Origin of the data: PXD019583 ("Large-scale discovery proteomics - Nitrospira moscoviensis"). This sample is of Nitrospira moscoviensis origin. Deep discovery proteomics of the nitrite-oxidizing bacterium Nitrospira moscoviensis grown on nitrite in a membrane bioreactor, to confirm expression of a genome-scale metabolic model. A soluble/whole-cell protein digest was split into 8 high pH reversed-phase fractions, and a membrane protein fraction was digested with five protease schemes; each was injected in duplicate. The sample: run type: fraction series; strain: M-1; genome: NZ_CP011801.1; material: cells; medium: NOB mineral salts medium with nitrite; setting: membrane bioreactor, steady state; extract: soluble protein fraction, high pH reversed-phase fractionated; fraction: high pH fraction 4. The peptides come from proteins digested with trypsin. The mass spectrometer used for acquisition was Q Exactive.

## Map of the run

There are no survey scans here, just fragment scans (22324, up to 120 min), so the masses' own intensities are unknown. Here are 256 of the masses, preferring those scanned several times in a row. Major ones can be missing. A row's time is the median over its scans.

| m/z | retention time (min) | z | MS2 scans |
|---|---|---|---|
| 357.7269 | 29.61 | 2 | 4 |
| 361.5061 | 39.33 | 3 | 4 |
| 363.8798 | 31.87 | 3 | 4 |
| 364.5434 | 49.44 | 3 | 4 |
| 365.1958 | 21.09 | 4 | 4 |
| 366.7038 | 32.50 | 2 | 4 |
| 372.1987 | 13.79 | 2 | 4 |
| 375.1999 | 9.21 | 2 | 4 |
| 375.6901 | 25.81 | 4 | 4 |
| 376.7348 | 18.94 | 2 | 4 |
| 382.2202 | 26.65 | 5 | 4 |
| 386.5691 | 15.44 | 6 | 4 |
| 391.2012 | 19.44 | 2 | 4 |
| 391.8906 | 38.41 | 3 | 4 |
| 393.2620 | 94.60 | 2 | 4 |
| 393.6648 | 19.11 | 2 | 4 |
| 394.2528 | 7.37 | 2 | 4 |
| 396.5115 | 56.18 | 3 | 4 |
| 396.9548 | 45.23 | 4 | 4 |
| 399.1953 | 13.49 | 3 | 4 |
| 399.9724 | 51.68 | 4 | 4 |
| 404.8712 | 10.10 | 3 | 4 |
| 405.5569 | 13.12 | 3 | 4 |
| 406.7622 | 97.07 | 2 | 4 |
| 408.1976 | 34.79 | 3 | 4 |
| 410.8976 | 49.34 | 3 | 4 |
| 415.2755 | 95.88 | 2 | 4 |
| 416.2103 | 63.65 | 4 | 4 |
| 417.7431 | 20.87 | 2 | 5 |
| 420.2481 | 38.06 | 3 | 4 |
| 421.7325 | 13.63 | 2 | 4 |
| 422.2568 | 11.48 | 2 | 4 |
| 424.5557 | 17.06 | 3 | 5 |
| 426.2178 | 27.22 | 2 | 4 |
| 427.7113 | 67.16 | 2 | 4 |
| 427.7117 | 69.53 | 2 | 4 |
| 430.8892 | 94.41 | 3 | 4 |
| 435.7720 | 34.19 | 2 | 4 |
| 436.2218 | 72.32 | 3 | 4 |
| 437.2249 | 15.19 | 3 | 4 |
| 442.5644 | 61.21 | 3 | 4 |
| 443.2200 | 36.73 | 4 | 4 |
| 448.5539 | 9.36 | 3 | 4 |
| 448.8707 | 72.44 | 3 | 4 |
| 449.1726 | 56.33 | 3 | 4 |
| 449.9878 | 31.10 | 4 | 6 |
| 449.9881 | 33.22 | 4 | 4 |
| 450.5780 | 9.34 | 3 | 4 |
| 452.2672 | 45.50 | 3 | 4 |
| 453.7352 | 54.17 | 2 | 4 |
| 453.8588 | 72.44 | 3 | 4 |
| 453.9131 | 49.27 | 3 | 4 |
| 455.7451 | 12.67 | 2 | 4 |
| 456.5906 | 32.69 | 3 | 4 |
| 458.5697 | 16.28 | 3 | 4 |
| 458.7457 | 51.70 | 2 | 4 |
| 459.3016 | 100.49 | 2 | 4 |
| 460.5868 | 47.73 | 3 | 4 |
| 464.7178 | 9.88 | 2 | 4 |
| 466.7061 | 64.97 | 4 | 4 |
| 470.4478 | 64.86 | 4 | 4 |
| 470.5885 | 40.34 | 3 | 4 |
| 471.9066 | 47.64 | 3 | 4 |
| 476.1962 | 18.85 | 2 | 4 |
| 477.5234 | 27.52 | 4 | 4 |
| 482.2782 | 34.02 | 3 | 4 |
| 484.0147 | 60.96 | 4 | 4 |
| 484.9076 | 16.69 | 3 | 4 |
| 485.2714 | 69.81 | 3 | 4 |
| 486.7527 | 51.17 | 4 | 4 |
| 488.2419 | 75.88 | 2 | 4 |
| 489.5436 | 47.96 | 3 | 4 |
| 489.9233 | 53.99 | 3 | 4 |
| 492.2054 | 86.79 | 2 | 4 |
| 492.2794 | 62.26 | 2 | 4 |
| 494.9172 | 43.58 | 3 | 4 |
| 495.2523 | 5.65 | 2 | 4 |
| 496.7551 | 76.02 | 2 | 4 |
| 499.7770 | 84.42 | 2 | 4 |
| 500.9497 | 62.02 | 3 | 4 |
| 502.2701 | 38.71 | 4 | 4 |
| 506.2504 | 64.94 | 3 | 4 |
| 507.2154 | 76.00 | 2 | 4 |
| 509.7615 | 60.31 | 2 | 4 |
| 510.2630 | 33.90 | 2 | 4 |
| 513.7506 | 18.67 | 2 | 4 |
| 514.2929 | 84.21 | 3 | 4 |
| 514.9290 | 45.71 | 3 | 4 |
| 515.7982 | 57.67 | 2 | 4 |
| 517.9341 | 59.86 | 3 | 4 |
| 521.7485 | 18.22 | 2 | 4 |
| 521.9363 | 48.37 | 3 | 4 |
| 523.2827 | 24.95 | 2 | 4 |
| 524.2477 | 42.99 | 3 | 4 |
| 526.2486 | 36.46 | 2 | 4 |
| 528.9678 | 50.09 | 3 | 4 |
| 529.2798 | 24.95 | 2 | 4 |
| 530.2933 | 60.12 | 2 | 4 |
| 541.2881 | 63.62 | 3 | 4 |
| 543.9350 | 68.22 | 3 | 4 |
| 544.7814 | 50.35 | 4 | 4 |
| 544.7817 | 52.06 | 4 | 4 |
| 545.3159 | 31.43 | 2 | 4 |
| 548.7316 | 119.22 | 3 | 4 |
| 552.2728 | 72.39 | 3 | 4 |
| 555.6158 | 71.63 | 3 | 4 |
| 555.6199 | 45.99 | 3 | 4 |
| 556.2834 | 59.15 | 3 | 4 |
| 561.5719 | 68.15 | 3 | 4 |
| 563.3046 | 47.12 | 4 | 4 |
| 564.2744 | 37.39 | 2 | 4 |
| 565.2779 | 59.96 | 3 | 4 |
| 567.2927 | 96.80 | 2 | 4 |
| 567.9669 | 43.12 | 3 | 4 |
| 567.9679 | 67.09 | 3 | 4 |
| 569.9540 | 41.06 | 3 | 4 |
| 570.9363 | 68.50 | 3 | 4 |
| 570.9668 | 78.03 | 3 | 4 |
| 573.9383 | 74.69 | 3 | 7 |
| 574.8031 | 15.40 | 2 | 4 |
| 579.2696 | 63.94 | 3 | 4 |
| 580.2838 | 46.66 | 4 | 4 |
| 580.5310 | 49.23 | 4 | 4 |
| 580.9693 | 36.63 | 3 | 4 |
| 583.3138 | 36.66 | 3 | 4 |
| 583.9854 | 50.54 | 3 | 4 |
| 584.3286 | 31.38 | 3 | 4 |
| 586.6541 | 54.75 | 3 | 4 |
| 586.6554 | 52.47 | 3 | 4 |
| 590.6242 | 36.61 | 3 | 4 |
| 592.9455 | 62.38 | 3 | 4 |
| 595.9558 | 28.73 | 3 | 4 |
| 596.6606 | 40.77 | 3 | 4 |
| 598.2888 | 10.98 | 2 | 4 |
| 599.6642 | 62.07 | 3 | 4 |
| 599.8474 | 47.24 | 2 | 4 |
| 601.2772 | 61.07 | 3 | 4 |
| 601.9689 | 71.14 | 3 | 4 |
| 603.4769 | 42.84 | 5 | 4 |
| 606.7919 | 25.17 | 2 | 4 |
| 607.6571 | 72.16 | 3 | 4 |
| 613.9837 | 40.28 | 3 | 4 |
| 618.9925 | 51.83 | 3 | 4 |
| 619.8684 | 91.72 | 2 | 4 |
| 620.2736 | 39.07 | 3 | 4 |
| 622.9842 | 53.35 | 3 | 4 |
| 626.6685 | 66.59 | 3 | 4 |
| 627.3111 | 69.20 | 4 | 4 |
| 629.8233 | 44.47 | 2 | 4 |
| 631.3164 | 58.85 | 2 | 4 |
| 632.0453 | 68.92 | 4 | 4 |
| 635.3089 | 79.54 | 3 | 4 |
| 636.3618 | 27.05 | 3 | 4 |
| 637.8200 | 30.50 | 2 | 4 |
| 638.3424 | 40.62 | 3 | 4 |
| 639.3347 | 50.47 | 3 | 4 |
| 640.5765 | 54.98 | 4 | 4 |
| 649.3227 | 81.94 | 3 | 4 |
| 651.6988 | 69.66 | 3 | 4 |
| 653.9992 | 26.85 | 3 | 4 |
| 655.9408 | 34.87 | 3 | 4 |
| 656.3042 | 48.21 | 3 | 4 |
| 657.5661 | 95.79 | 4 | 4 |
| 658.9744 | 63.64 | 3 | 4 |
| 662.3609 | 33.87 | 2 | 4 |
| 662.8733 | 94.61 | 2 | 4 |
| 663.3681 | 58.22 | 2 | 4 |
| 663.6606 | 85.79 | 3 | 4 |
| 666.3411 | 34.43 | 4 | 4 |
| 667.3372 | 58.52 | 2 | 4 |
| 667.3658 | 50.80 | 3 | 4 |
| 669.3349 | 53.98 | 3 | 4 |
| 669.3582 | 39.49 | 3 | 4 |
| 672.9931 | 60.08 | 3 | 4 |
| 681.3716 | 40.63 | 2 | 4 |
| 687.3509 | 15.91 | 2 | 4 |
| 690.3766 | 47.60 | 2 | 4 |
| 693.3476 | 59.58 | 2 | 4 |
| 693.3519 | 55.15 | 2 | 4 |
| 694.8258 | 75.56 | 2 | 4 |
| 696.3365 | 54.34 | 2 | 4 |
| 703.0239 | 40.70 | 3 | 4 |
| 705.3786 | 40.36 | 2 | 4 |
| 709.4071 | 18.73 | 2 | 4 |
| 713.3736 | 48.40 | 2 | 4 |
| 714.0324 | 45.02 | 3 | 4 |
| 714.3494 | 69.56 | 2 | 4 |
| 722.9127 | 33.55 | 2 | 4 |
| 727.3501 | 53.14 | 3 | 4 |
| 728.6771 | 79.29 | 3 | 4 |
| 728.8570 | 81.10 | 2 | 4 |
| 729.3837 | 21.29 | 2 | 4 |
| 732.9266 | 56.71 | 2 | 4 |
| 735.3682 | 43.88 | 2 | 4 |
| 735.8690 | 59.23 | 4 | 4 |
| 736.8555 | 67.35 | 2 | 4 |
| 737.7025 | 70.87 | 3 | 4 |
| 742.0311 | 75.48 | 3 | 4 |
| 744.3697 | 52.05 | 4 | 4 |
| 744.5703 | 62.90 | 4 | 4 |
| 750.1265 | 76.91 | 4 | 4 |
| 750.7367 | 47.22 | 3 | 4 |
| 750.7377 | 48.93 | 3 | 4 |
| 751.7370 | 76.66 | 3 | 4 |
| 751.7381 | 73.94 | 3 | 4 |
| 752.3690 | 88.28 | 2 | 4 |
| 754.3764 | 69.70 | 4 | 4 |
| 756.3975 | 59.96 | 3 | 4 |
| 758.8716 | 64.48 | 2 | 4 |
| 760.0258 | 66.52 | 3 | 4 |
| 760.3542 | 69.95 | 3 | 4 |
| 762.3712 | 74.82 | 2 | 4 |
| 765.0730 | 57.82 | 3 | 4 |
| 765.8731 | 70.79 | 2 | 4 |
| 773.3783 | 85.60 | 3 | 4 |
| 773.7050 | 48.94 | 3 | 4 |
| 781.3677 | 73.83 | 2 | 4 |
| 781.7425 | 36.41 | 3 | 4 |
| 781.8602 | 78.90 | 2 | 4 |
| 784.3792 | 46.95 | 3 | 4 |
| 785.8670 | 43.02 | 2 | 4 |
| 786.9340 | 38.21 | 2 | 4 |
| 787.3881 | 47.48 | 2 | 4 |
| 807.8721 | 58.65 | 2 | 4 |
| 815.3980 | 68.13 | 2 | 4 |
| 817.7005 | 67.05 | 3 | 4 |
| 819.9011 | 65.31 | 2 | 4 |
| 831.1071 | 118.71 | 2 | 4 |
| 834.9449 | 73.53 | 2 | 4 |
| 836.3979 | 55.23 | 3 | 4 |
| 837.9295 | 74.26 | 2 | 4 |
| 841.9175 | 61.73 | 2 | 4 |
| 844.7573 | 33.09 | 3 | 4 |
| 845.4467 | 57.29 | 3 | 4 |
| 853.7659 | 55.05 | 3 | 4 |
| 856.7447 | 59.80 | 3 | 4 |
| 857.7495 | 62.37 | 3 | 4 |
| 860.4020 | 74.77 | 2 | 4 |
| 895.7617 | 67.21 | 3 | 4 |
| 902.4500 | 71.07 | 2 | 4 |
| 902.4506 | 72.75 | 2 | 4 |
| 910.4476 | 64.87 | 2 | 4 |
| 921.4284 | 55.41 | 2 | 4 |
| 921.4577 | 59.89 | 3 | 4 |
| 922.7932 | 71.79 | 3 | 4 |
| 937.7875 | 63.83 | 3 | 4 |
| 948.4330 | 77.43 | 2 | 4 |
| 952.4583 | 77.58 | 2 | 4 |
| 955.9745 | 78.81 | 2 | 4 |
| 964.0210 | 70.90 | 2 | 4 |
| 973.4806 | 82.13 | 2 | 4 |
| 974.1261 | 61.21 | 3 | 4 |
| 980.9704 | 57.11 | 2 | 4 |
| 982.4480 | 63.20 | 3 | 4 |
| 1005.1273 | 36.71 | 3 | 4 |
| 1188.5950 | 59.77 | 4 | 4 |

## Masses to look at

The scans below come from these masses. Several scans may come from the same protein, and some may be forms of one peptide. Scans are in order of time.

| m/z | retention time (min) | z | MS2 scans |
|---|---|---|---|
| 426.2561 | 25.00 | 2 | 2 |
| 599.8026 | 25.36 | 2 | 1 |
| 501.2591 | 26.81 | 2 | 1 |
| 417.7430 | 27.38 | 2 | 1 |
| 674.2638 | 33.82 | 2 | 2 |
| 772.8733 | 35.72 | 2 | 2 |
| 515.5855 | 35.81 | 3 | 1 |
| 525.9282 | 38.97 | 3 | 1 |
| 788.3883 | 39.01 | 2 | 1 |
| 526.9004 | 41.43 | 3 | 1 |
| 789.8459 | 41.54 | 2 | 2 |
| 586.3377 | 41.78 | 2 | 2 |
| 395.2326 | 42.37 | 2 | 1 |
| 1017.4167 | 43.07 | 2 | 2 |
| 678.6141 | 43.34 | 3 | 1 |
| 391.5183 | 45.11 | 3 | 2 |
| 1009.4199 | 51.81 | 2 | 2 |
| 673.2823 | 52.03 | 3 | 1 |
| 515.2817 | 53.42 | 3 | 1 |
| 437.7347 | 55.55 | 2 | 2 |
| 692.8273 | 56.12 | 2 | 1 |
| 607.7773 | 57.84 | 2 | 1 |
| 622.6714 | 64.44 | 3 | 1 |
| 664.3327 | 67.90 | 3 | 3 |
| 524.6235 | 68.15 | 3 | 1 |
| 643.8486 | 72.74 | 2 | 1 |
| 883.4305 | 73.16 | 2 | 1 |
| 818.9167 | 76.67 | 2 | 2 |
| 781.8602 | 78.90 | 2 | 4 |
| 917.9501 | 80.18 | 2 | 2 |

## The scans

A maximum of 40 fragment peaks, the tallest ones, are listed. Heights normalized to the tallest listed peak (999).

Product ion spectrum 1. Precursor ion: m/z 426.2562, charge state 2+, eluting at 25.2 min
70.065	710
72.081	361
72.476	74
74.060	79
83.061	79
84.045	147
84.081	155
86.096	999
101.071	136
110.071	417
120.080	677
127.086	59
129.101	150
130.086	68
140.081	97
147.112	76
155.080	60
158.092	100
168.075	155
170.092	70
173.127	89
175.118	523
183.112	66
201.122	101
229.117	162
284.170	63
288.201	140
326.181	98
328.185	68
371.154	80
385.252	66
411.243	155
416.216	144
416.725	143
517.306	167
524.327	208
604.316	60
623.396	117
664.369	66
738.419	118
Rank 1: IDVLVHR
Assignment confidence: 0.99
Lower-ranked matches: none in contention
Source protein: 1-deoxy-D-xylulose 5-phosphate reductoisomerase (dxr, A0A0K2GA35)
Peak identities: imm L/I (86.096) | y1+ (175.118) | imm H (110.071) | imm V (72.081) | y4+ (524.327) | b2+ (229.117) | y3+ (411.243) | y6+ (738.419) | y5+ (623.396) | a2+ (201.122) | y1-NH3+ (158.092) | b3+ (328.185)

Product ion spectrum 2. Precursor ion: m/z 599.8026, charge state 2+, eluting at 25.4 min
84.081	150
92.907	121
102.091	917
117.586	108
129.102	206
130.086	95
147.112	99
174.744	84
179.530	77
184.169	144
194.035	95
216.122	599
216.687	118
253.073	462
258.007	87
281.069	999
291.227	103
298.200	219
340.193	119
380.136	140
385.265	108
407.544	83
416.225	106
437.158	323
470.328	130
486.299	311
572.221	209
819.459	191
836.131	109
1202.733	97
Rank 1: C[Pyro-carbamidomethyl]HVGYLPNKK
Assignment confidence: 0.75
Lower-ranked matches: none in contention
Source protein: GTP cyclohydrolase 1 (folE, A0A0K2GHX1), if the peptide is right
Peak identities: b2+ (281.069) | a2+ (253.073) | b4+ (437.158) | y4+ (486.299) | y1-H2O+ (129.102) | y7+ (819.459) | imm K-NH3 (84.081) | b3+ (380.136) | internal PNK (340.193) | y1+ (147.112) | y1-NH3+ (130.086)

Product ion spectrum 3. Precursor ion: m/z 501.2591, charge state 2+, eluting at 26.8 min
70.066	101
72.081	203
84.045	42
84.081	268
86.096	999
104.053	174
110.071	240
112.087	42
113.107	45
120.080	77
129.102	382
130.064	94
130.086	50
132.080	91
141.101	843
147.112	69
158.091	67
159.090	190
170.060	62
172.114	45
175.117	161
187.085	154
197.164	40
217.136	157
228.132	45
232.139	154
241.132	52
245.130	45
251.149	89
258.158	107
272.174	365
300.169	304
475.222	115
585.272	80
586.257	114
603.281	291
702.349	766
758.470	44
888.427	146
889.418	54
Rank 1: IWVQNEGR
Assignment confidence: 0.99
Lower-ranked matches: none in contention
Source protein: Uncharacterized protein (NITMOv2_1370, A0A0K2GB31)
Peak identities: imm L/I (86.096) | y6+ (702.349) | a2+ (272.174) | b2+ (300.169) | y5+ (603.281) | imm V (72.081) | imm W (159.090) | y1+ (175.117) | y2+ (232.139) | y7+ (888.427) | y4+ (475.222) | y5-NH3+ (586.257) | y5-H2O+ (585.272) | y1-NH3+ (158.091) | internal VQ (228.132) | imm E-H2O (84.045) | imm R-NH3 (112.087)

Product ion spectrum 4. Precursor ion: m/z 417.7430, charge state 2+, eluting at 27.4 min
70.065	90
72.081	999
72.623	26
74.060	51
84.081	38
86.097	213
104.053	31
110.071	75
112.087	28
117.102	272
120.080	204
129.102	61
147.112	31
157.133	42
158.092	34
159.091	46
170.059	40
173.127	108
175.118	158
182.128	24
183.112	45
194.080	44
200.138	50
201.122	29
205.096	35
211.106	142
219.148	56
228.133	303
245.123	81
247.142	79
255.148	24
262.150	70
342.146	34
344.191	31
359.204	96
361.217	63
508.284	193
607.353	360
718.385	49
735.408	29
Rank 1: VQVFVSR
Assignment confidence: 0.99
Lower-ranked matches: none in contention
Source protein: Uncharacterized protein (NITMOv2_1370, A0A0K2GB31)
Peak identities: imm V (72.081) | y5+ (607.353) | b2+ (228.133) | imm F (120.080) | y4+ (508.284) | y1+ (175.118) | b2-NH3+ (211.106) | y6-H2O++ (359.204) | y2-NH3+ (245.123) | internal VF (247.142) | y2+ (262.150) | y3+ (361.217) | internal VF-CO (219.148) | a2+ (200.138) | y6-NH3+ (718.385) | y1-NH3+ (158.092) | y3-NH3+ (344.191) | y6+ (735.408) | imm R-NH3 (112.087)

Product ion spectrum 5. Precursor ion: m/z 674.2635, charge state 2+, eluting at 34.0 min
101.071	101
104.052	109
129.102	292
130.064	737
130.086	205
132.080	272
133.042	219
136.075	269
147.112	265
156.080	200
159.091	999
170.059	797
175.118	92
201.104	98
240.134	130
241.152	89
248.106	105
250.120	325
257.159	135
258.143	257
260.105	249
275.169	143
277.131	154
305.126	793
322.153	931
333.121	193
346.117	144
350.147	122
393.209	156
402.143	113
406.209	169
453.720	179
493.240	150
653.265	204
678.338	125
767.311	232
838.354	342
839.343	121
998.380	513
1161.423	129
Rank 1: WYC[Carbamidomethyl]ANC[Carbamidomethyl]SMQK
Assignment confidence: 0.99
Lower-ranked matches: none in contention
Source protein: Uncharacterized protein (NITMOv2_1138, A0A0K2G9N3)
Peak identities: imm W (159.091) | a2+ (322.153) | y8+ (998.380) | y7+ (838.354) | y1-H2O+ (129.102) | imm Y (136.075) | y1+ (147.112) | y2-NH3+ (258.143) | internal MQ (260.105) | y6+ (767.311) | imm C(cam) (133.042) | y1-NH3+ (130.086) | y5+ (653.265) | y3+ (406.209) | y4+ (493.240) | internal C[Carbamidomethyl]AN (346.117) | y2+ (275.169) | y2-H2O+ (257.159) | y9+ (1161.423) | b2+ (350.147) | imm M (104.052) | imm Q (101.071)

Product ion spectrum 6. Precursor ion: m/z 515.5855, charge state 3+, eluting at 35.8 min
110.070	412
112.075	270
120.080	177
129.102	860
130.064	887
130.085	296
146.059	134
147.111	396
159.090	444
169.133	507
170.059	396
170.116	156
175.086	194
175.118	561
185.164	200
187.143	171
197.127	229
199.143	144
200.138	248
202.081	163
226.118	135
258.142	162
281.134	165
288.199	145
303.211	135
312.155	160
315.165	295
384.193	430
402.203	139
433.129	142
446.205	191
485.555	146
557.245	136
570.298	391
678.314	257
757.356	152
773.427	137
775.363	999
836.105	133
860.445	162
Rank 1: NSLMQPVPSGSSQGR
Assignment confidence: 0.90
Lower-ranked matches: none in contention
Source protein: Uncharacterized protein (NITMOv2_1370, A0A0K2GB31)
Peak identities: y8+ (775.363) | y1+ (175.118) | b3+ (315.165) | y7+ (678.314) | b4+ (446.205) | b2+ (202.081) | y8-H2O+ (757.356)

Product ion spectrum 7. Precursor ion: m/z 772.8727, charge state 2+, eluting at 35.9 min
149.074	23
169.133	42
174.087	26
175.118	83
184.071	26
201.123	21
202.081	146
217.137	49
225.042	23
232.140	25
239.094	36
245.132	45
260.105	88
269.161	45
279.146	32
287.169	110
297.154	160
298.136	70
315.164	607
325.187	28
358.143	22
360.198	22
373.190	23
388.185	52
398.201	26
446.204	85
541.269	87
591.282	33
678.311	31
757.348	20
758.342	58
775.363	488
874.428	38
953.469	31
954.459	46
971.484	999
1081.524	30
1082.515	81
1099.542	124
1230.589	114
Same neutral mass as scan 6, in a different charge state and at about the same time. Recurring here: scan 6's b2+, b3+, b4+, y1+, y7+ and y8+.
Rank 1: NSLMQPVPSGSSQGR
Assignment confidence: 0.99
Lower-ranked matches: none in contention
Source protein: Uncharacterized protein (NITMOv2_1370, A0A0K2GB31)
Peak identities: y10+ (971.484) | b3+ (315.164) | y8+ (775.363) | b3-H2O+ (297.154) | b2+ (202.081) | y11+ (1099.542) | y12+ (1230.589) | a3+ (287.169) | internal MQ (260.105) | y11-H2O++ (541.269) | b4+ (446.204) | y1+ (175.118) | y11-NH3+ (1082.515) | b3-NH3+ (298.136) | y8-NH3+ (758.342) | y8++ (388.185) | internal LM-CO (217.137) | b9+ (954.459) | internal LM (245.132) | y9+ (874.428) | y6+ (591.282) | y10-H2O+ (953.469) | y7+ (678.311) | y11-H2O+ (1081.524) | internal QPV (325.187) | b2-H2O+ (184.071) | a2+ (174.087) | y2+ (232.140) | internal LMQ (373.190) | y3+ (360.198) | internal SL (201.123) | y8-H2O+ (757.348)

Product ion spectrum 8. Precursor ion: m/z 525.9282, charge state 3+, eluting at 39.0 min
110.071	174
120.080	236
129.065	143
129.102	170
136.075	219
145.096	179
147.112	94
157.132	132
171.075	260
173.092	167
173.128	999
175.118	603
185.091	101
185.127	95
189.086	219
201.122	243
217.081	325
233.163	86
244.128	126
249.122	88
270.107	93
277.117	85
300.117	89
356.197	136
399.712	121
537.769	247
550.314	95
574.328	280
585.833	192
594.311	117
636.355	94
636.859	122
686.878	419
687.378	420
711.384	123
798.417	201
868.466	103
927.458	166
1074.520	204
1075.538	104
Rank 1: TDTAIFESHGQTIR
Assignment confidence: 0.99
Lower-ranked matches: none in contention
Source protein: Uncharacterized protein (NITMOv2_1173, A0A0K2G9R6)
Peak identities: y1+ (175.118) | b2+ (217.081) | y5+ (574.328) | y9++ (537.769) | imm F (120.080) | a2+ (189.086) | y9+ (1074.520) | y7+ (798.417) | internal TA-CO (145.096) | imm H (110.071) | internal TA (173.092) | y8+ (927.458) | y6++ (356.197) | internal AI-CO (157.132) | y6+ (711.384) | y7++ (399.712) | y10++ (594.311) | internal AI (185.127) | b3-H2O+ (300.117) | internal FE-CO (249.122) | internal FE (277.117)

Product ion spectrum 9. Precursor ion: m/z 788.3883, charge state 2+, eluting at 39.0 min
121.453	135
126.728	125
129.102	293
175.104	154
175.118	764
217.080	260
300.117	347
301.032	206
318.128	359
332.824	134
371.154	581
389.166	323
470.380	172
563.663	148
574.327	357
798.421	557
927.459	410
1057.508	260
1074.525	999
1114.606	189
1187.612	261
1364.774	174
Same neutral mass as scan 8, in a different charge state and at about the same time. Recurring here: scan 8's b2+, y1+, y5+, y7+, y8+ and y9+.
Rank 1: TDTAIFESHGQTIR
Assignment confidence: 0.99
Lower-ranked matches: none in contention
Source protein: Uncharacterized protein (NITMOv2_1173, A0A0K2G9R6)
Peak identities: y9+ (1074.525) | y1+ (175.118) | b4-H2O+ (371.154) | y7+ (798.421) | y8+ (927.459) | b3+ (318.128) | y5+ (574.327) | b3-H2O+ (300.117) | b4+ (389.166) | y10+ (1187.612) | b2+ (217.080) | y9-NH3+ (1057.508)

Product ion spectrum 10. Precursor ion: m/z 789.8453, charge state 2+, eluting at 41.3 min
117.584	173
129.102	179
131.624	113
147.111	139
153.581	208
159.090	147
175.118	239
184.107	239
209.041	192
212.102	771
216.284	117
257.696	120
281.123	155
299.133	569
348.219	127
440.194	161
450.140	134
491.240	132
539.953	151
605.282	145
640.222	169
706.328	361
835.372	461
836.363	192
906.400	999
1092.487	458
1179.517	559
Rank 1: TSPNSWAETNMQGR
Assignment confidence: 0.99
Lower-ranked matches: none in contention
Source protein: Uncharacterized protein (NITMOv2_1173, A0A0K2G9R6)
Peak identities: y8+ (906.400) | internal PN (212.102) | internal SPN (299.133) | y10+ (1179.517) | y7+ (835.372) | y9+ (1092.487) | y6+ (706.328) | y1+ (175.118) | internal PN-CO (184.107) | internal SPN-H2O (281.123) | imm W (159.090) | y5+ (605.282) | y4+ (491.240)

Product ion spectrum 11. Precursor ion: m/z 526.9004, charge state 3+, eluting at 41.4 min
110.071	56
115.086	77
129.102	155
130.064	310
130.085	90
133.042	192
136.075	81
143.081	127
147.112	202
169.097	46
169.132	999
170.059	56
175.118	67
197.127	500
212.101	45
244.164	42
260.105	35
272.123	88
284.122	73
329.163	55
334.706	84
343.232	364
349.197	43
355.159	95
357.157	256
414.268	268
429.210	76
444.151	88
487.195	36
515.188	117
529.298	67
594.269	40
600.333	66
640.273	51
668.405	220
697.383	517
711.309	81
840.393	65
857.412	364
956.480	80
Rank 1: TSPNSWAETNMQGR
Assignment confidence: 0.60
Lower-ranked matches: none in contention
Source protein: Uncharacterized protein (NITMOv2_1173, A0A0K2G9R6), if the peptide is right
Peak identities: y1+ (175.118)

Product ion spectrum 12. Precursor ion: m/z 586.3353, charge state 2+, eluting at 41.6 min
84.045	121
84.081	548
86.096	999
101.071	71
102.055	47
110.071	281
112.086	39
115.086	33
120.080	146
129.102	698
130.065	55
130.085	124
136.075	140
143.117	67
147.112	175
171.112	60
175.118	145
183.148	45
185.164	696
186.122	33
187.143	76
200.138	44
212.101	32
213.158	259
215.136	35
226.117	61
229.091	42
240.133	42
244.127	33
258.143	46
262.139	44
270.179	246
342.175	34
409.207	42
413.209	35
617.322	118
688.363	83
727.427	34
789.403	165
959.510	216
Rank 1: VIGLTAGGNIEK
Assignment confidence: 0.99
Lower-ranked matches: none in contention
Source protein: 1-deoxy-D-xylulose 5-phosphate reductoisomerase (dxr, A0A0K2GA35)
Peak identities: imm L/I (86.096) | y1-H2O+ (129.102) | a2+ (185.164) | imm K-NH3 (84.081) | b2+ (213.158) | b3+ (270.179) | y10+ (959.510) | y1+ (147.112) | y8+ (789.403) | y1-NH3+ (130.085) | imm E-H2O (84.045) | y6+ (617.322) | y7+ (688.363) | internal LT-CO (187.143) | internal IG-CO (143.117) | internal IG (171.112) | imm E (102.055) | y2-H2O+ (258.143) | internal GGN (229.091) | internal LT (215.136) | internal GGNI (342.175)

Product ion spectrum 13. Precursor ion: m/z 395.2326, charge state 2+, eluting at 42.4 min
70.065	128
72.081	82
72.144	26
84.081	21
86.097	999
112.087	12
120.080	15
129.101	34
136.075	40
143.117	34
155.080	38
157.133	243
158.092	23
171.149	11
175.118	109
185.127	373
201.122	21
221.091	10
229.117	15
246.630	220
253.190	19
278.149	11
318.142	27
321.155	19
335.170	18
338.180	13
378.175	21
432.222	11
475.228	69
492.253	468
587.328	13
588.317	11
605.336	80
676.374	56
Rank 1: LALPGYR
Assignment confidence: 0.99
Lower-ranked matches: none in contention
Source protein: N-acetyltransferase domain-containing protein (NITMOv2_1961, A0A0K2GBQ2)
Peak identities: imm L/I (86.097) | y4+ (492.253) | b2+ (185.127) | a2+ (157.133) | y4++ (246.630) | imm P (70.065) | y1+ (175.118) | y5+ (605.336) | y4-NH3+ (475.228) | y6+ (676.374) | imm Y (136.075) | internal PG (155.080) | internal PGY (318.142) | y1-NH3+ (158.092) | y3-NH3+ (378.175) | y2-NH3+ (321.155) | y2+ (338.180) | imm R-NH3 (112.087) | internal GY (221.091)

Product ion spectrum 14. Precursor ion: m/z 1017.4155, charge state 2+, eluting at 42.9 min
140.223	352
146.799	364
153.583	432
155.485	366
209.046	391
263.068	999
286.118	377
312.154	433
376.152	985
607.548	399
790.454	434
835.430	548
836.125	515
Rank 1: M[Oxidation]DLSSGSC[Carbamidomethyl]NAC[Carbamidomethyl]GTGGTALMK
Assignment confidence: 0.60
Lower-ranked matches: none in contention
Source protein: Uncharacterized protein (NITMOv2_1138, A0A0K2G9N3), if the peptide is right
Peak identities: b2+ (263.068) | b3+ (376.152) | y9+ (835.430) | b3-CH4SO+ (312.154)

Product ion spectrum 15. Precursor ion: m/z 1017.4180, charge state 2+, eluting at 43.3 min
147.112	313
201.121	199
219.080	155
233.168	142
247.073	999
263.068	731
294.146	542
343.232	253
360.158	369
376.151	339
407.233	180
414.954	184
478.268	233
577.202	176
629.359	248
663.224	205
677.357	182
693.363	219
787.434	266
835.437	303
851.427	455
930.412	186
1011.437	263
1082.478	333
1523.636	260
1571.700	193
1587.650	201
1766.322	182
Rank 1: MDLSSGSC[Carbamidomethyl]NAC[Carbamidomethyl]GTGGTALM[Oxidation]K
Assignment confidence: 0.99
Lower-ranked matches: none in contention
Source protein: Uncharacterized protein (NITMOv2_1138, A0A0K2G9N3)
Peak identities: b2+ (247.073) | y2+ (294.146) | y9+ (851.427) | b3+ (360.158) | y11+ (1082.478) | y1+ (147.112) | y9-CH4SO+ (787.434) | y3-CH4SO+ (343.232) | y7-CH4SO+ (629.359) | y4+ (478.268) | y7+ (693.363) | y16+ (1587.650) | internal LS (201.121) | y3+ (407.233) | a2+ (219.080)

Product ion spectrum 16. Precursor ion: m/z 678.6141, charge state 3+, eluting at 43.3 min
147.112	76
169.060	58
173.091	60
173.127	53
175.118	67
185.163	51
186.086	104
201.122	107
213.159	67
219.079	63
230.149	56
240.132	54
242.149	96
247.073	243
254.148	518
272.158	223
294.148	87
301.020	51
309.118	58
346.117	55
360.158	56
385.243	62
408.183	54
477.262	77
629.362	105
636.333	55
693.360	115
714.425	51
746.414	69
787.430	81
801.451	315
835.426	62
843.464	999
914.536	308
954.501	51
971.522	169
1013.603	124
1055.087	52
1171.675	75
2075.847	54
Same neutral mass as scan 15, in a different charge state and at about the same time. The peaks in common include scan 15's b2+, b3+, y1+, y2+ and y7+.
Rank 1: MDLSSGSC[Carbamidomethyl]NAC[Carbamidomethyl]GTGGTALM[Oxidation]K
Assignment confidence: 0.90
Lower-ranked matches: none in contention
Source protein: Uncharacterized protein (NITMOv2_1138, A0A0K2G9N3)
Peak identities: b2+ (247.073) | y7+ (693.360) | y7-CH4SO+ (629.362) | y2+ (294.148) | y9-CH4SO+ (787.430) | y1+ (147.112) | a2+ (219.079) | y2-CH4SO+ (230.149) | b3+ (360.158) | y6+ (636.333)
Probably mixed in: ATVLQPGGVTVSAR, charge 2, m/z 678.38; its peaks: b2+ (173.091) | y1+ (175.118) | b3+ (272.158) | b4+ (385.243) | y8+ (746.414) | y9+ (843.464) | y10+ (971.522)

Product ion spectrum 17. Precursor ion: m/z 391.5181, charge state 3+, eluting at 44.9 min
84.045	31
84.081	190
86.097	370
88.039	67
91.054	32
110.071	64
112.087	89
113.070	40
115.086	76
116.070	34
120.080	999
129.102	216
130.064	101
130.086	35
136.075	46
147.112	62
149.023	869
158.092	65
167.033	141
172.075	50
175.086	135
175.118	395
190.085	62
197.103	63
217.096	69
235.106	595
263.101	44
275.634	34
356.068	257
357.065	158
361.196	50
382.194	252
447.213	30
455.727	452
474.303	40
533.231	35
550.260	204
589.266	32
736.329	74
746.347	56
Rank 1: DFFGRPYDR
Assignment confidence: 0.99
Lower-ranked matches: none in contention
Source protein: Uncharacterized protein (NITMOv2_1138, A0A0K2G9N3)
Peak identities: imm F (120.080) | a2+ (235.106) | y7++ (455.727) | y1+ (175.118) | y6++ (382.194) | y4+ (550.260) | imm R-NH3 (112.087) | a1+ (88.039) | y1-NH3+ (158.092) | y6-NH3+ (746.347) | internal FGR (361.196) | imm Y (136.075) | b2+ (263.101) | y4-NH3+ (533.231) | y4++ (275.634) | y7-NH3++ (447.213)

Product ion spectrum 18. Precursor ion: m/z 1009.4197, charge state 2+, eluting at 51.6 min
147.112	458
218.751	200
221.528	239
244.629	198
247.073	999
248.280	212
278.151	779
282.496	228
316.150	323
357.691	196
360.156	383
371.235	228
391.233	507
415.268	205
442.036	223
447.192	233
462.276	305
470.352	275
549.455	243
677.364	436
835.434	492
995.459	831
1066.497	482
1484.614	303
Against scan 16, the neutral mass is about 16.00 Da lighter. Recurring here: scan 16's b2+, b3+ and y1+. Shifted by that mass: scan 16's y2+ to 278.151, y7+ to 677.364.
Rank 1: MDLSSGSC[Carbamidomethyl]NAC[Carbamidomethyl]GTGGTALMK
Assignment confidence: 0.99
Lower-ranked matches: none in contention
Source protein: Uncharacterized protein (NITMOv2_1138, A0A0K2G9N3)
Peak identities: b2+ (247.073) | y10+ (995.459) | y2+ (278.151) | y3+ (391.233) | y9+ (835.434) | y11+ (1066.497) | y1+ (147.112) | y7+ (677.364) | b3+ (360.156) | internal DLS (316.150) | y4+ (462.276) | y15+ (1484.614) | b4+ (447.192)

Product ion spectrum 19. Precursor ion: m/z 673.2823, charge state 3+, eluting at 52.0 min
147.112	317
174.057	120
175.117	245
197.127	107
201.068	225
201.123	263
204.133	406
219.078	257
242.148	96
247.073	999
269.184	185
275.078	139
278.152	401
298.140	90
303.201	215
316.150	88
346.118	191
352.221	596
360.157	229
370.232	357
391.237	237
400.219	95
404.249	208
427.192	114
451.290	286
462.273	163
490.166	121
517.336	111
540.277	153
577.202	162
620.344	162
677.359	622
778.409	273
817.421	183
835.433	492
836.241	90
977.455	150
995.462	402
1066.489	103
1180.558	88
Same neutral mass as scan 18, in a different charge state and at about the same time. Recurring here: that scan's y1+, y2+, y3+, y4+, y7+, y9+, y10+ and y11+.
Rank 1: MDLSSGSC[Carbamidomethyl]NAC[Carbamidomethyl]GTGGTALMK
Assignment confidence: 0.99
Lower-ranked matches: none in contention
Source protein: Uncharacterized protein (NITMOv2_1138, A0A0K2G9N3)
Peak identities: b2+ (247.073) | y7+ (677.359) | y9+ (835.433) | y10+ (995.462) | y2+ (278.152) | y1+ (147.112) | y8+ (778.409) | internal LS (201.123) | a2+ (219.078) | y3+ (391.237) | b3+ (360.157) | internal C[Carbamidomethyl]NA (346.118) | y9-H2O+ (817.421) | y4+ (462.273) | y6+ (620.344) | y10-H2O+ (977.455) | internal C[Carbamidomethyl]N (275.078) | y11+ (1066.489) | internal DLS-H2O (298.140) | internal DLS (316.150) | y12+ (1180.558)

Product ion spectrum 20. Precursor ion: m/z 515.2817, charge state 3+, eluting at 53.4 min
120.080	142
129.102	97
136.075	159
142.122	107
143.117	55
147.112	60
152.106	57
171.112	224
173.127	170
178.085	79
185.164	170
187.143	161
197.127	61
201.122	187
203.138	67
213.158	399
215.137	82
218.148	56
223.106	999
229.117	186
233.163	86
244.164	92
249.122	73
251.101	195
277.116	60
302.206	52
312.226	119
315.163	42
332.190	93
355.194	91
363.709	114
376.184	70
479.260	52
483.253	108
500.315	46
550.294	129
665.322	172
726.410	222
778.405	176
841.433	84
Rank 1: LTVEFIDPEKQPK
Assignment confidence: 0.99
Lower-ranked matches: none in contention
Source protein: Uncharacterized protein (NITMOv2_1173, A0A0K2G9R6)
Peak identities: y6+ (726.410) | a2+ (187.143) | imm F (120.080) | y6++ (363.709) | internal PEKQ (483.253) | y1-H2O+ (129.102) | y2+ (244.164) | y3-NH3+ (355.194) | y7+ (841.433) | b2+ (215.137) | internal VEF (376.184) | b2-H2O+ (197.127) | y1+ (147.112) | y4+ (500.315)
Probably mixed in: SYLDAFNAK, charge 2, m/z 514.75; its peaks: y2+ (218.148) | b2+ (251.101) | y3+ (332.190) | y4+ (479.260) | y5+ (550.294) | y6+ (665.322) | y7+ (778.405)

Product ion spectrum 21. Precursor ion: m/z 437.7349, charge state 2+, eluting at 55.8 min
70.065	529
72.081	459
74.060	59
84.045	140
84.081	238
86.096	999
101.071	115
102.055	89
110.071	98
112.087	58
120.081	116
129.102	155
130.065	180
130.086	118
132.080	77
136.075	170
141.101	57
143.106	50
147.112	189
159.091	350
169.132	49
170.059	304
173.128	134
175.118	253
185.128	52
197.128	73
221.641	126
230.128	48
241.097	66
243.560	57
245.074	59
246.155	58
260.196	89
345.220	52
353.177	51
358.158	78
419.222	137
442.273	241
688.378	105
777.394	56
Rank 1: unidentified

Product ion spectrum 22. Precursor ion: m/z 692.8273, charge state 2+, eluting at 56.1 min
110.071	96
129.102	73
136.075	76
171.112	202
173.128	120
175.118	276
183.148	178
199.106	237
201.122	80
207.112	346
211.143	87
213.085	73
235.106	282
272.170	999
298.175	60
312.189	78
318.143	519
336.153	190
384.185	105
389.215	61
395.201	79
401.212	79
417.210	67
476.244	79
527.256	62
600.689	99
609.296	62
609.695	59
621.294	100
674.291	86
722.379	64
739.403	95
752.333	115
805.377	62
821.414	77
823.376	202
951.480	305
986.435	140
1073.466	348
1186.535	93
Rank 1: TPISYAMGYPER
Assignment confidence: 0.99
Lower-ranked matches: none in contention
Source protein: 1-deoxy-D-xylulose 5-phosphate reductoisomerase (dxr, A0A0K2GA35)
Peak identities: internal GYP (318.143) | y9+ (1073.466) | y1+ (175.118) | b2+ (199.106) | a2+ (171.112) | y7+ (823.376) | y8+ (986.435) | y6+ (752.333) | y3-NH3+ (384.185) | y5+ (621.294) | y3+ (401.212) | b3+ (312.189) | imm Y (136.075) | internal PIS (298.175)
Probably mixed in: SFTVPDLVDQHK, charge 2, m/z 693.35; its peaks: b2+ (235.106) | b3+ (336.153) | y4+ (527.256) | y6+ (739.403) | y8+ (951.480)

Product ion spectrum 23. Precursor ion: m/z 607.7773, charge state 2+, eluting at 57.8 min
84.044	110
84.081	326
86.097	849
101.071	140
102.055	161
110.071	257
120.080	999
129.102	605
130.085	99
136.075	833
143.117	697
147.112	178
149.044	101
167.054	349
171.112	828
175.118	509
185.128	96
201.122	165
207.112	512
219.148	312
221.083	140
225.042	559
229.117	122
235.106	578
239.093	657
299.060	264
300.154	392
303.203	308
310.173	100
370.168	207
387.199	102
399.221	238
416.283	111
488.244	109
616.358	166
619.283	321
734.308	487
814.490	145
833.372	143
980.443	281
Rank 1: YAFVDMTPDR
Assignment confidence: 0.99
Lower-ranked matches: none in contention
Source protein: RRM domain-containing protein (NITMOv2_3975, A0A0K2GHL5)
Peak identities: imm F (120.080) | imm Y (136.075) | b2+ (235.106) | a2+ (207.112) | y1+ (175.118) | y6+ (734.308) | y5+ (619.283) | y8+ (980.443) | y3-NH3+ (370.168) | y7+ (833.372) | y4+ (488.244) | y3+ (387.199)

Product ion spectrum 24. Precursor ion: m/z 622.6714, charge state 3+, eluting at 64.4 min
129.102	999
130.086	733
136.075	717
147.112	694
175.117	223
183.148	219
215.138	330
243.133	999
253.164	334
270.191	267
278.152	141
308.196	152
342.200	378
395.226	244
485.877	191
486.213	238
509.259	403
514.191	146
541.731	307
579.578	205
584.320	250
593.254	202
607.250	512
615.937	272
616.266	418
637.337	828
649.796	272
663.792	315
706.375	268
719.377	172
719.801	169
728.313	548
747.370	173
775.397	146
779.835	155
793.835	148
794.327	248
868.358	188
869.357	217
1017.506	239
Rank 1: IEVLPPISPPADPEHVR
Assignment confidence: 0.90
Lower-ranked matches: none in contention
Source protein: GTP cyclohydrolase 1 (folE, A0A0K2GHX1)
Peak identities: b2+ (243.133) | y5+ (637.337) | y9++ (509.259) | b3+ (342.200) | a2+ (215.138) | y13++ (706.375) | internal PPIS (395.226) | y9+ (1017.506) | y1+ (175.117) | internal LPP (308.196)

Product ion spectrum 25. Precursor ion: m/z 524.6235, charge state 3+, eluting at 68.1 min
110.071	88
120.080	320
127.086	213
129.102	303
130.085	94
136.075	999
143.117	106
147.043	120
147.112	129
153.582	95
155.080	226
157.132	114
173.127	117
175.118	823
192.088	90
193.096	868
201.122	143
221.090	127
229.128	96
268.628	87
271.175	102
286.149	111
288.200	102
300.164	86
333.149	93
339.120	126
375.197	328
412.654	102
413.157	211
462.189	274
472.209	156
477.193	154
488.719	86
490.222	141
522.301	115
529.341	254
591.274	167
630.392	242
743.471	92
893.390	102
Rank 1: VTSPSEVELTGALIR
Assignment confidence: 0.90
Lower-ranked matches: none in contention
Source protein: Uncharacterized protein (NITMOv2_1173, A0A0K2G9R6)
Peak identities: y1+ (175.118) | y5+ (529.341) | y6+ (630.392) | b2+ (201.122) | a2+ (173.127) | y2+ (288.200) | y2-NH3+ (271.175) | y7+ (743.471)

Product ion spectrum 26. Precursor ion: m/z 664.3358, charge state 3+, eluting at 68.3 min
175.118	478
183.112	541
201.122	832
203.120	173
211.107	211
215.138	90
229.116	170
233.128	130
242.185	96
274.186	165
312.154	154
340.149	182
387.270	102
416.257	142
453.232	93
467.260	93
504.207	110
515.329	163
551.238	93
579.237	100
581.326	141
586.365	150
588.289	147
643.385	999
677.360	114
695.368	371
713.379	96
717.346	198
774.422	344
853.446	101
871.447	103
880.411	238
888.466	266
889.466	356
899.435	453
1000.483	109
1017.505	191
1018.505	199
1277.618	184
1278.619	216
Rank 1: RC[Carbamidomethyl]TGLPVDIVYGEDGIAR
Assignment confidence: 0.90
Lower-ranked matches: none in contention
Source protein: 1-deoxy-D-xylulose 5-phosphate reductoisomerase (dxr, A0A0K2GA35)
Peak identities: y1+ (175.118) | b8+ (899.435) | y8+ (880.411) | y7+ (717.346) | b5+ (588.289) | y4+ (416.257)
Probably mixed in: EVELKNPYENMGAQLVR, charge 3, m/z 664.00; its peaks: b2+ (229.116) | y2+ (274.186) | y3+ (387.270) | y4+ (515.329) | y5+ (586.365) | y6+ (643.385) | b6+ (713.379) | y7+ (774.422) | y8+ (888.466) | y9+ (1017.505) | y11+ (1277.618)

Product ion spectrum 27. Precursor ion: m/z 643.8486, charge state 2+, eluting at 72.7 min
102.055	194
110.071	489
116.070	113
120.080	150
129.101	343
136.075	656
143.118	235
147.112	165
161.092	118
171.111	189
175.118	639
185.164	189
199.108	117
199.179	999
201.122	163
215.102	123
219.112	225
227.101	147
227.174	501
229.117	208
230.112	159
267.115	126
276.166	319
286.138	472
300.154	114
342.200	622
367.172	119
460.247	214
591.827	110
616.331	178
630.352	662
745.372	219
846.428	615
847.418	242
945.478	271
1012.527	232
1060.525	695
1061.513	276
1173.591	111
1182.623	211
Rank 1: ILDVTDGLGLDR
Assignment confidence: 0.99
Lower-ranked matches: none in contention
Source protein: Uncharacterized protein (NITMOv2_1697, A0A0K2GBY0)
Peak identities: a2+ (199.179) | y10+ (1060.525) | y6+ (630.352) | y1+ (175.118) | b3+ (342.200) | y8+ (846.428) | b2+ (227.174) | internal DGL (286.138) | y9+ (945.478) | internal GL-CO (143.118) | y7+ (745.372) | y4+ (460.247) | internal LD (229.117) | internal GL (171.111) | internal VT (201.122) | internal DV (215.102) | y11+ (1173.591)

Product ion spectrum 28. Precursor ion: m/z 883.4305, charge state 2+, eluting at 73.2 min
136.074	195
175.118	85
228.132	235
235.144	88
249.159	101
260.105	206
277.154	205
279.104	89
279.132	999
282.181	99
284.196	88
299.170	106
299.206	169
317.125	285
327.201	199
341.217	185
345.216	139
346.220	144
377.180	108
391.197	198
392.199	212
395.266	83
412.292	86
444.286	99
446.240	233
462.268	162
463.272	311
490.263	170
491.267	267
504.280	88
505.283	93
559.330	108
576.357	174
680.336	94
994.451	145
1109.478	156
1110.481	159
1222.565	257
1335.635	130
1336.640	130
Rank 1: MQGLLLDNAEFQTER with an M+1 precursor
Assignment confidence: 0.99
Lower-ranked matches: none in contention
Source protein: Putative Zn-dependent peptidase, M16 family (NITMOv2_4176, A0A0K2GHZ8)
Peak identities: b3+ (317.125) | y10+ (1222.565) | b2+ (260.105) | y9+ iso1 (1110.481) | y9+ (1109.478) | y8+ (994.451) | y11+ iso1 (1336.640) | y11+ (1335.635) | y5+ (680.336) | y1+ (175.118)

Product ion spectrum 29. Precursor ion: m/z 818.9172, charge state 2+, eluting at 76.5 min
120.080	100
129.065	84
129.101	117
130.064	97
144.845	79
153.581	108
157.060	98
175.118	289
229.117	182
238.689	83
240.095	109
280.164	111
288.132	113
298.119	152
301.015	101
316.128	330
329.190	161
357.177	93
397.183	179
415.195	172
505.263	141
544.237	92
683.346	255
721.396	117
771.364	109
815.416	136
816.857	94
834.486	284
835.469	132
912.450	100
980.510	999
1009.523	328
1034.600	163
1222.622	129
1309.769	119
Rank 1: EWVEIPLSPEQPGR
Assignment confidence: 0.99
Lower-ranked matches: none in contention
Source protein: Uncharacterized protein (NITMOv2_1697, A0A0K2GBY0)
Peak identities: y9+ (980.510) | b2+ (316.128) | y1+ (175.118) | y6+ (683.346) | internal VE (229.117) | b3-H2O+ (397.183) | b3+ (415.195) | y3+ (329.190) | b2-H2O+ (298.119) | y11+ (1222.622) | a2+ (288.132) | b4+ (544.237)

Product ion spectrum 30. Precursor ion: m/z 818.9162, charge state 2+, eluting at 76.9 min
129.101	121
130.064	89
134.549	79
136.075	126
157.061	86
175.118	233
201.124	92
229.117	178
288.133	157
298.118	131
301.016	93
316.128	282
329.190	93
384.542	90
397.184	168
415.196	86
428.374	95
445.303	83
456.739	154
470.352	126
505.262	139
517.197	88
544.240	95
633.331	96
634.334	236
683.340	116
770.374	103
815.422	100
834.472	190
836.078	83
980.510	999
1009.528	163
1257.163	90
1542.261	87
The same precursor as scan 29 and at about the same time. Recurring here: scan 29's b2+, b3+, b4+, y1+, y3+, y6+ and y9+.
Rank 1: EWVEIPLSPEQPGR
Assignment confidence: 0.99
Lower-ranked matches: none in contention
Source protein: Uncharacterized protein (NITMOv2_1697, A0A0K2GBY0)
Peak identities: y9+ (980.510) | b2+ (316.128) | y1+ (175.118) | internal VE (229.117) | b3-H2O+ (397.184) | a2+ (288.133) | b2-H2O+ (298.118) | y6+ (683.340) | y7+ (770.374) | b4+ (544.240) | y3+ (329.190) | internal LS (201.124) | b3+ (415.196)

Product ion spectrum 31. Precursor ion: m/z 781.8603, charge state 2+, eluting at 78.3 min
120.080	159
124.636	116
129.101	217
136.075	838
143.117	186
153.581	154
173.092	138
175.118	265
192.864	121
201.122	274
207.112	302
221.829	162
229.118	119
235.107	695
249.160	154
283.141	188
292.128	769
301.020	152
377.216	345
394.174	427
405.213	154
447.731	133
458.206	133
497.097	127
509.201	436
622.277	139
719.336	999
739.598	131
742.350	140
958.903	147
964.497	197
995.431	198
Rank 1: unidentified

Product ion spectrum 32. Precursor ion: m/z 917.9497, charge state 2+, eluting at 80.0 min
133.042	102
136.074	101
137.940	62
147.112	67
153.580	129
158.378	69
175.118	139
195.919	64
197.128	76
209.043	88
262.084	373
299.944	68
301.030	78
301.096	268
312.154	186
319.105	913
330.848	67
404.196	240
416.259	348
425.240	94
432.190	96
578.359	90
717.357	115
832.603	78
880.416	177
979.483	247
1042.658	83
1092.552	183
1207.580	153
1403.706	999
Against scan 26, the neutral mass is about 156.10 Da lighter. The peaks in common include that scan's y1+, y4+, y7+ and y8+. Moved by the same mass: scan 26's b5+ to 432.190 (b4+ here).
Rank 1: C[Carbamidomethyl]TGLPVDIVYGEDGIAR
Assignment confidence: 0.99
Lower-ranked matches: none in contention
Source protein: 1-deoxy-D-xylulose 5-phosphate reductoisomerase (dxr, A0A0K2GA35)
Peak identities: y13+ (1403.706) | b3+ (319.105) | b2+ (262.084) | y4+ (416.259) | b3-H2O+ (301.096) | y9+ (979.483) | a4+ (404.196) | internal PVD (312.154) | y10+ (1092.552) | y8+ (880.416) | y11+ (1207.580) | y1+ (175.118) | y7+ (717.357) | a1+ (133.042) | imm Y (136.074) | b4+ (432.190) | internal LPVD (425.240) | internal PV (197.128)

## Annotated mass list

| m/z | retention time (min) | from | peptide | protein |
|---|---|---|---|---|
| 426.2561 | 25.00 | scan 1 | IDVLVHR | dxr |
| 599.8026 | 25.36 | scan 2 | C[Pyro-carbamidomethyl]HVGYLPNKK (uncertain) | folE, if the peptide is right |
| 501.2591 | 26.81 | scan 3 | IWVQNEGR | Uncharacterized protein (A0A0K2GB31) |
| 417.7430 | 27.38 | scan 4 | VQVFVSR | Uncharacterized protein (A0A0K2GB31) |
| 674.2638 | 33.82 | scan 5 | WYC[Carbamidomethyl]ANC[Carbamidomethyl]SMQK | Uncharacterized protein (A0A0K2G9N3) |
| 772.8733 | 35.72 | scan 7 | NSLMQPVPSGSSQGR | Uncharacterized protein (A0A0K2GB31) |
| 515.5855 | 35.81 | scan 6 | NSLMQPVPSGSSQGR | Uncharacterized protein (A0A0K2GB31) |
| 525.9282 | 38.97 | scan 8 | TDTAIFESHGQTIR | Uncharacterized protein (A0A0K2G9R6) |
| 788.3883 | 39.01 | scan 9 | TDTAIFESHGQTIR | Uncharacterized protein (A0A0K2G9R6) |
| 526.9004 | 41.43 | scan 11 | TSPNSWAETNMQGR (uncertain) | Uncharacterized protein (A0A0K2G9R6), if the peptide is right |
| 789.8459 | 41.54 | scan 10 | TSPNSWAETNMQGR | Uncharacterized protein (A0A0K2G9R6) |
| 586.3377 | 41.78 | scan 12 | VIGLTAGGNIEK | dxr |
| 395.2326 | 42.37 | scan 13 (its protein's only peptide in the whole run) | LALPGYR | N-acetyltransferase domain-containing protein (A0A0K2GBQ2) (rests on one peptide) |
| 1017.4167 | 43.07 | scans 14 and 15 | MDLSSGSC[Carbamidomethyl]NAC[Carbamidomethyl]GTGGTALM[Oxidation]K | Uncharacterized protein (A0A0K2G9N3) |
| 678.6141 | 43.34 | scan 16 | MDLSSGSC[Carbamidomethyl]NAC[Carbamidomethyl]GTGGTALM[Oxidation]K | Uncharacterized protein (A0A0K2G9N3) |
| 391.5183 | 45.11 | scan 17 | DFFGRPYDR | Uncharacterized protein (A0A0K2G9N3) |
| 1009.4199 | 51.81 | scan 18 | MDLSSGSC[Carbamidomethyl]NAC[Carbamidomethyl]GTGGTALMK | Uncharacterized protein (A0A0K2G9N3) |
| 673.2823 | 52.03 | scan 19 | MDLSSGSC[Carbamidomethyl]NAC[Carbamidomethyl]GTGGTALMK | Uncharacterized protein (A0A0K2G9N3) |
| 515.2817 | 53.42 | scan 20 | LTVEFIDPEKQPK | Uncharacterized protein (A0A0K2G9R6) |
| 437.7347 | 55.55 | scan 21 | unknown | - |
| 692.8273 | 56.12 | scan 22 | TPISYAMGYPER | dxr |
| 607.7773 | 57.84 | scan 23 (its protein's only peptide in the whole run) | YAFVDMTPDR | RRM domain-containing protein (A0A0K2GHL5) (rests on one peptide) |
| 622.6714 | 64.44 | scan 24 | IEVLPPISPPADPEHVR | folE |
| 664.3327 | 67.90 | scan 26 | RC[Carbamidomethyl]TGLPVDIVYGEDGIAR | dxr |
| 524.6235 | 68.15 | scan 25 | VTSPSEVELTGALIR | Uncharacterized protein (A0A0K2G9R6) |
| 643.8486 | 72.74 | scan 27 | ILDVTDGLGLDR | Uncharacterized protein (A0A0K2GBY0) |
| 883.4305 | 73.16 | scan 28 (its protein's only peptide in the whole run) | MQGLLLDNAEFQTER with an M+1 precursor | Putative Zn-dependent peptidase, M16 family (A0A0K2GHZ8) (rests on one peptide) |
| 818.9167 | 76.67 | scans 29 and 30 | EWVEIPLSPEQPGR | Uncharacterized protein (A0A0K2GBY0) |
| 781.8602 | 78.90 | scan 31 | unknown | - |
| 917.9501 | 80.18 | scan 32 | C[Carbamidomethyl]TGLPVDIVYGEDGIAR | dxr |

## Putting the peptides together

- Scans 1, 12, 22, 26 and 32: 5 peptides of 1-deoxy-D-xylulose 5-phosphate reductoisomerase (dxr, A0A0K2GA35). These scans cover residues 30-41, 68-85, 234-240 and 266-277 of its 386 residues.
- Scans 3, 4, 6 and 7: 3 peptides of Uncharacterized protein (NITMOv2_1370, A0A0K2GB31). These scans cover residues 74-81, 87-93 and 149-163 of its 232 residues.
- Scans 5, 15, 16, 17, 18 and 19: 3 peptides of Uncharacterized protein (NITMOv2_1138, A0A0K2G9N3). These scans cover residues 1-20, 26-34 and 45-54 of its 127 residues. Scan 14 may belong here too.
- Scans 8, 9, 10, 20 and 25: 4 peptides of Uncharacterized protein (NITMOv2_1173, A0A0K2G9R6). These scans cover residues 150-162, 172-200 and 374-387 of its 507 residues. Scan 11 may belong here too.
- Scans 27, 29 and 30: 2 peptides of Uncharacterized protein (NITMOv2_1697, A0A0K2GBY0). These scans cover residues 18-43 of its 79 residues.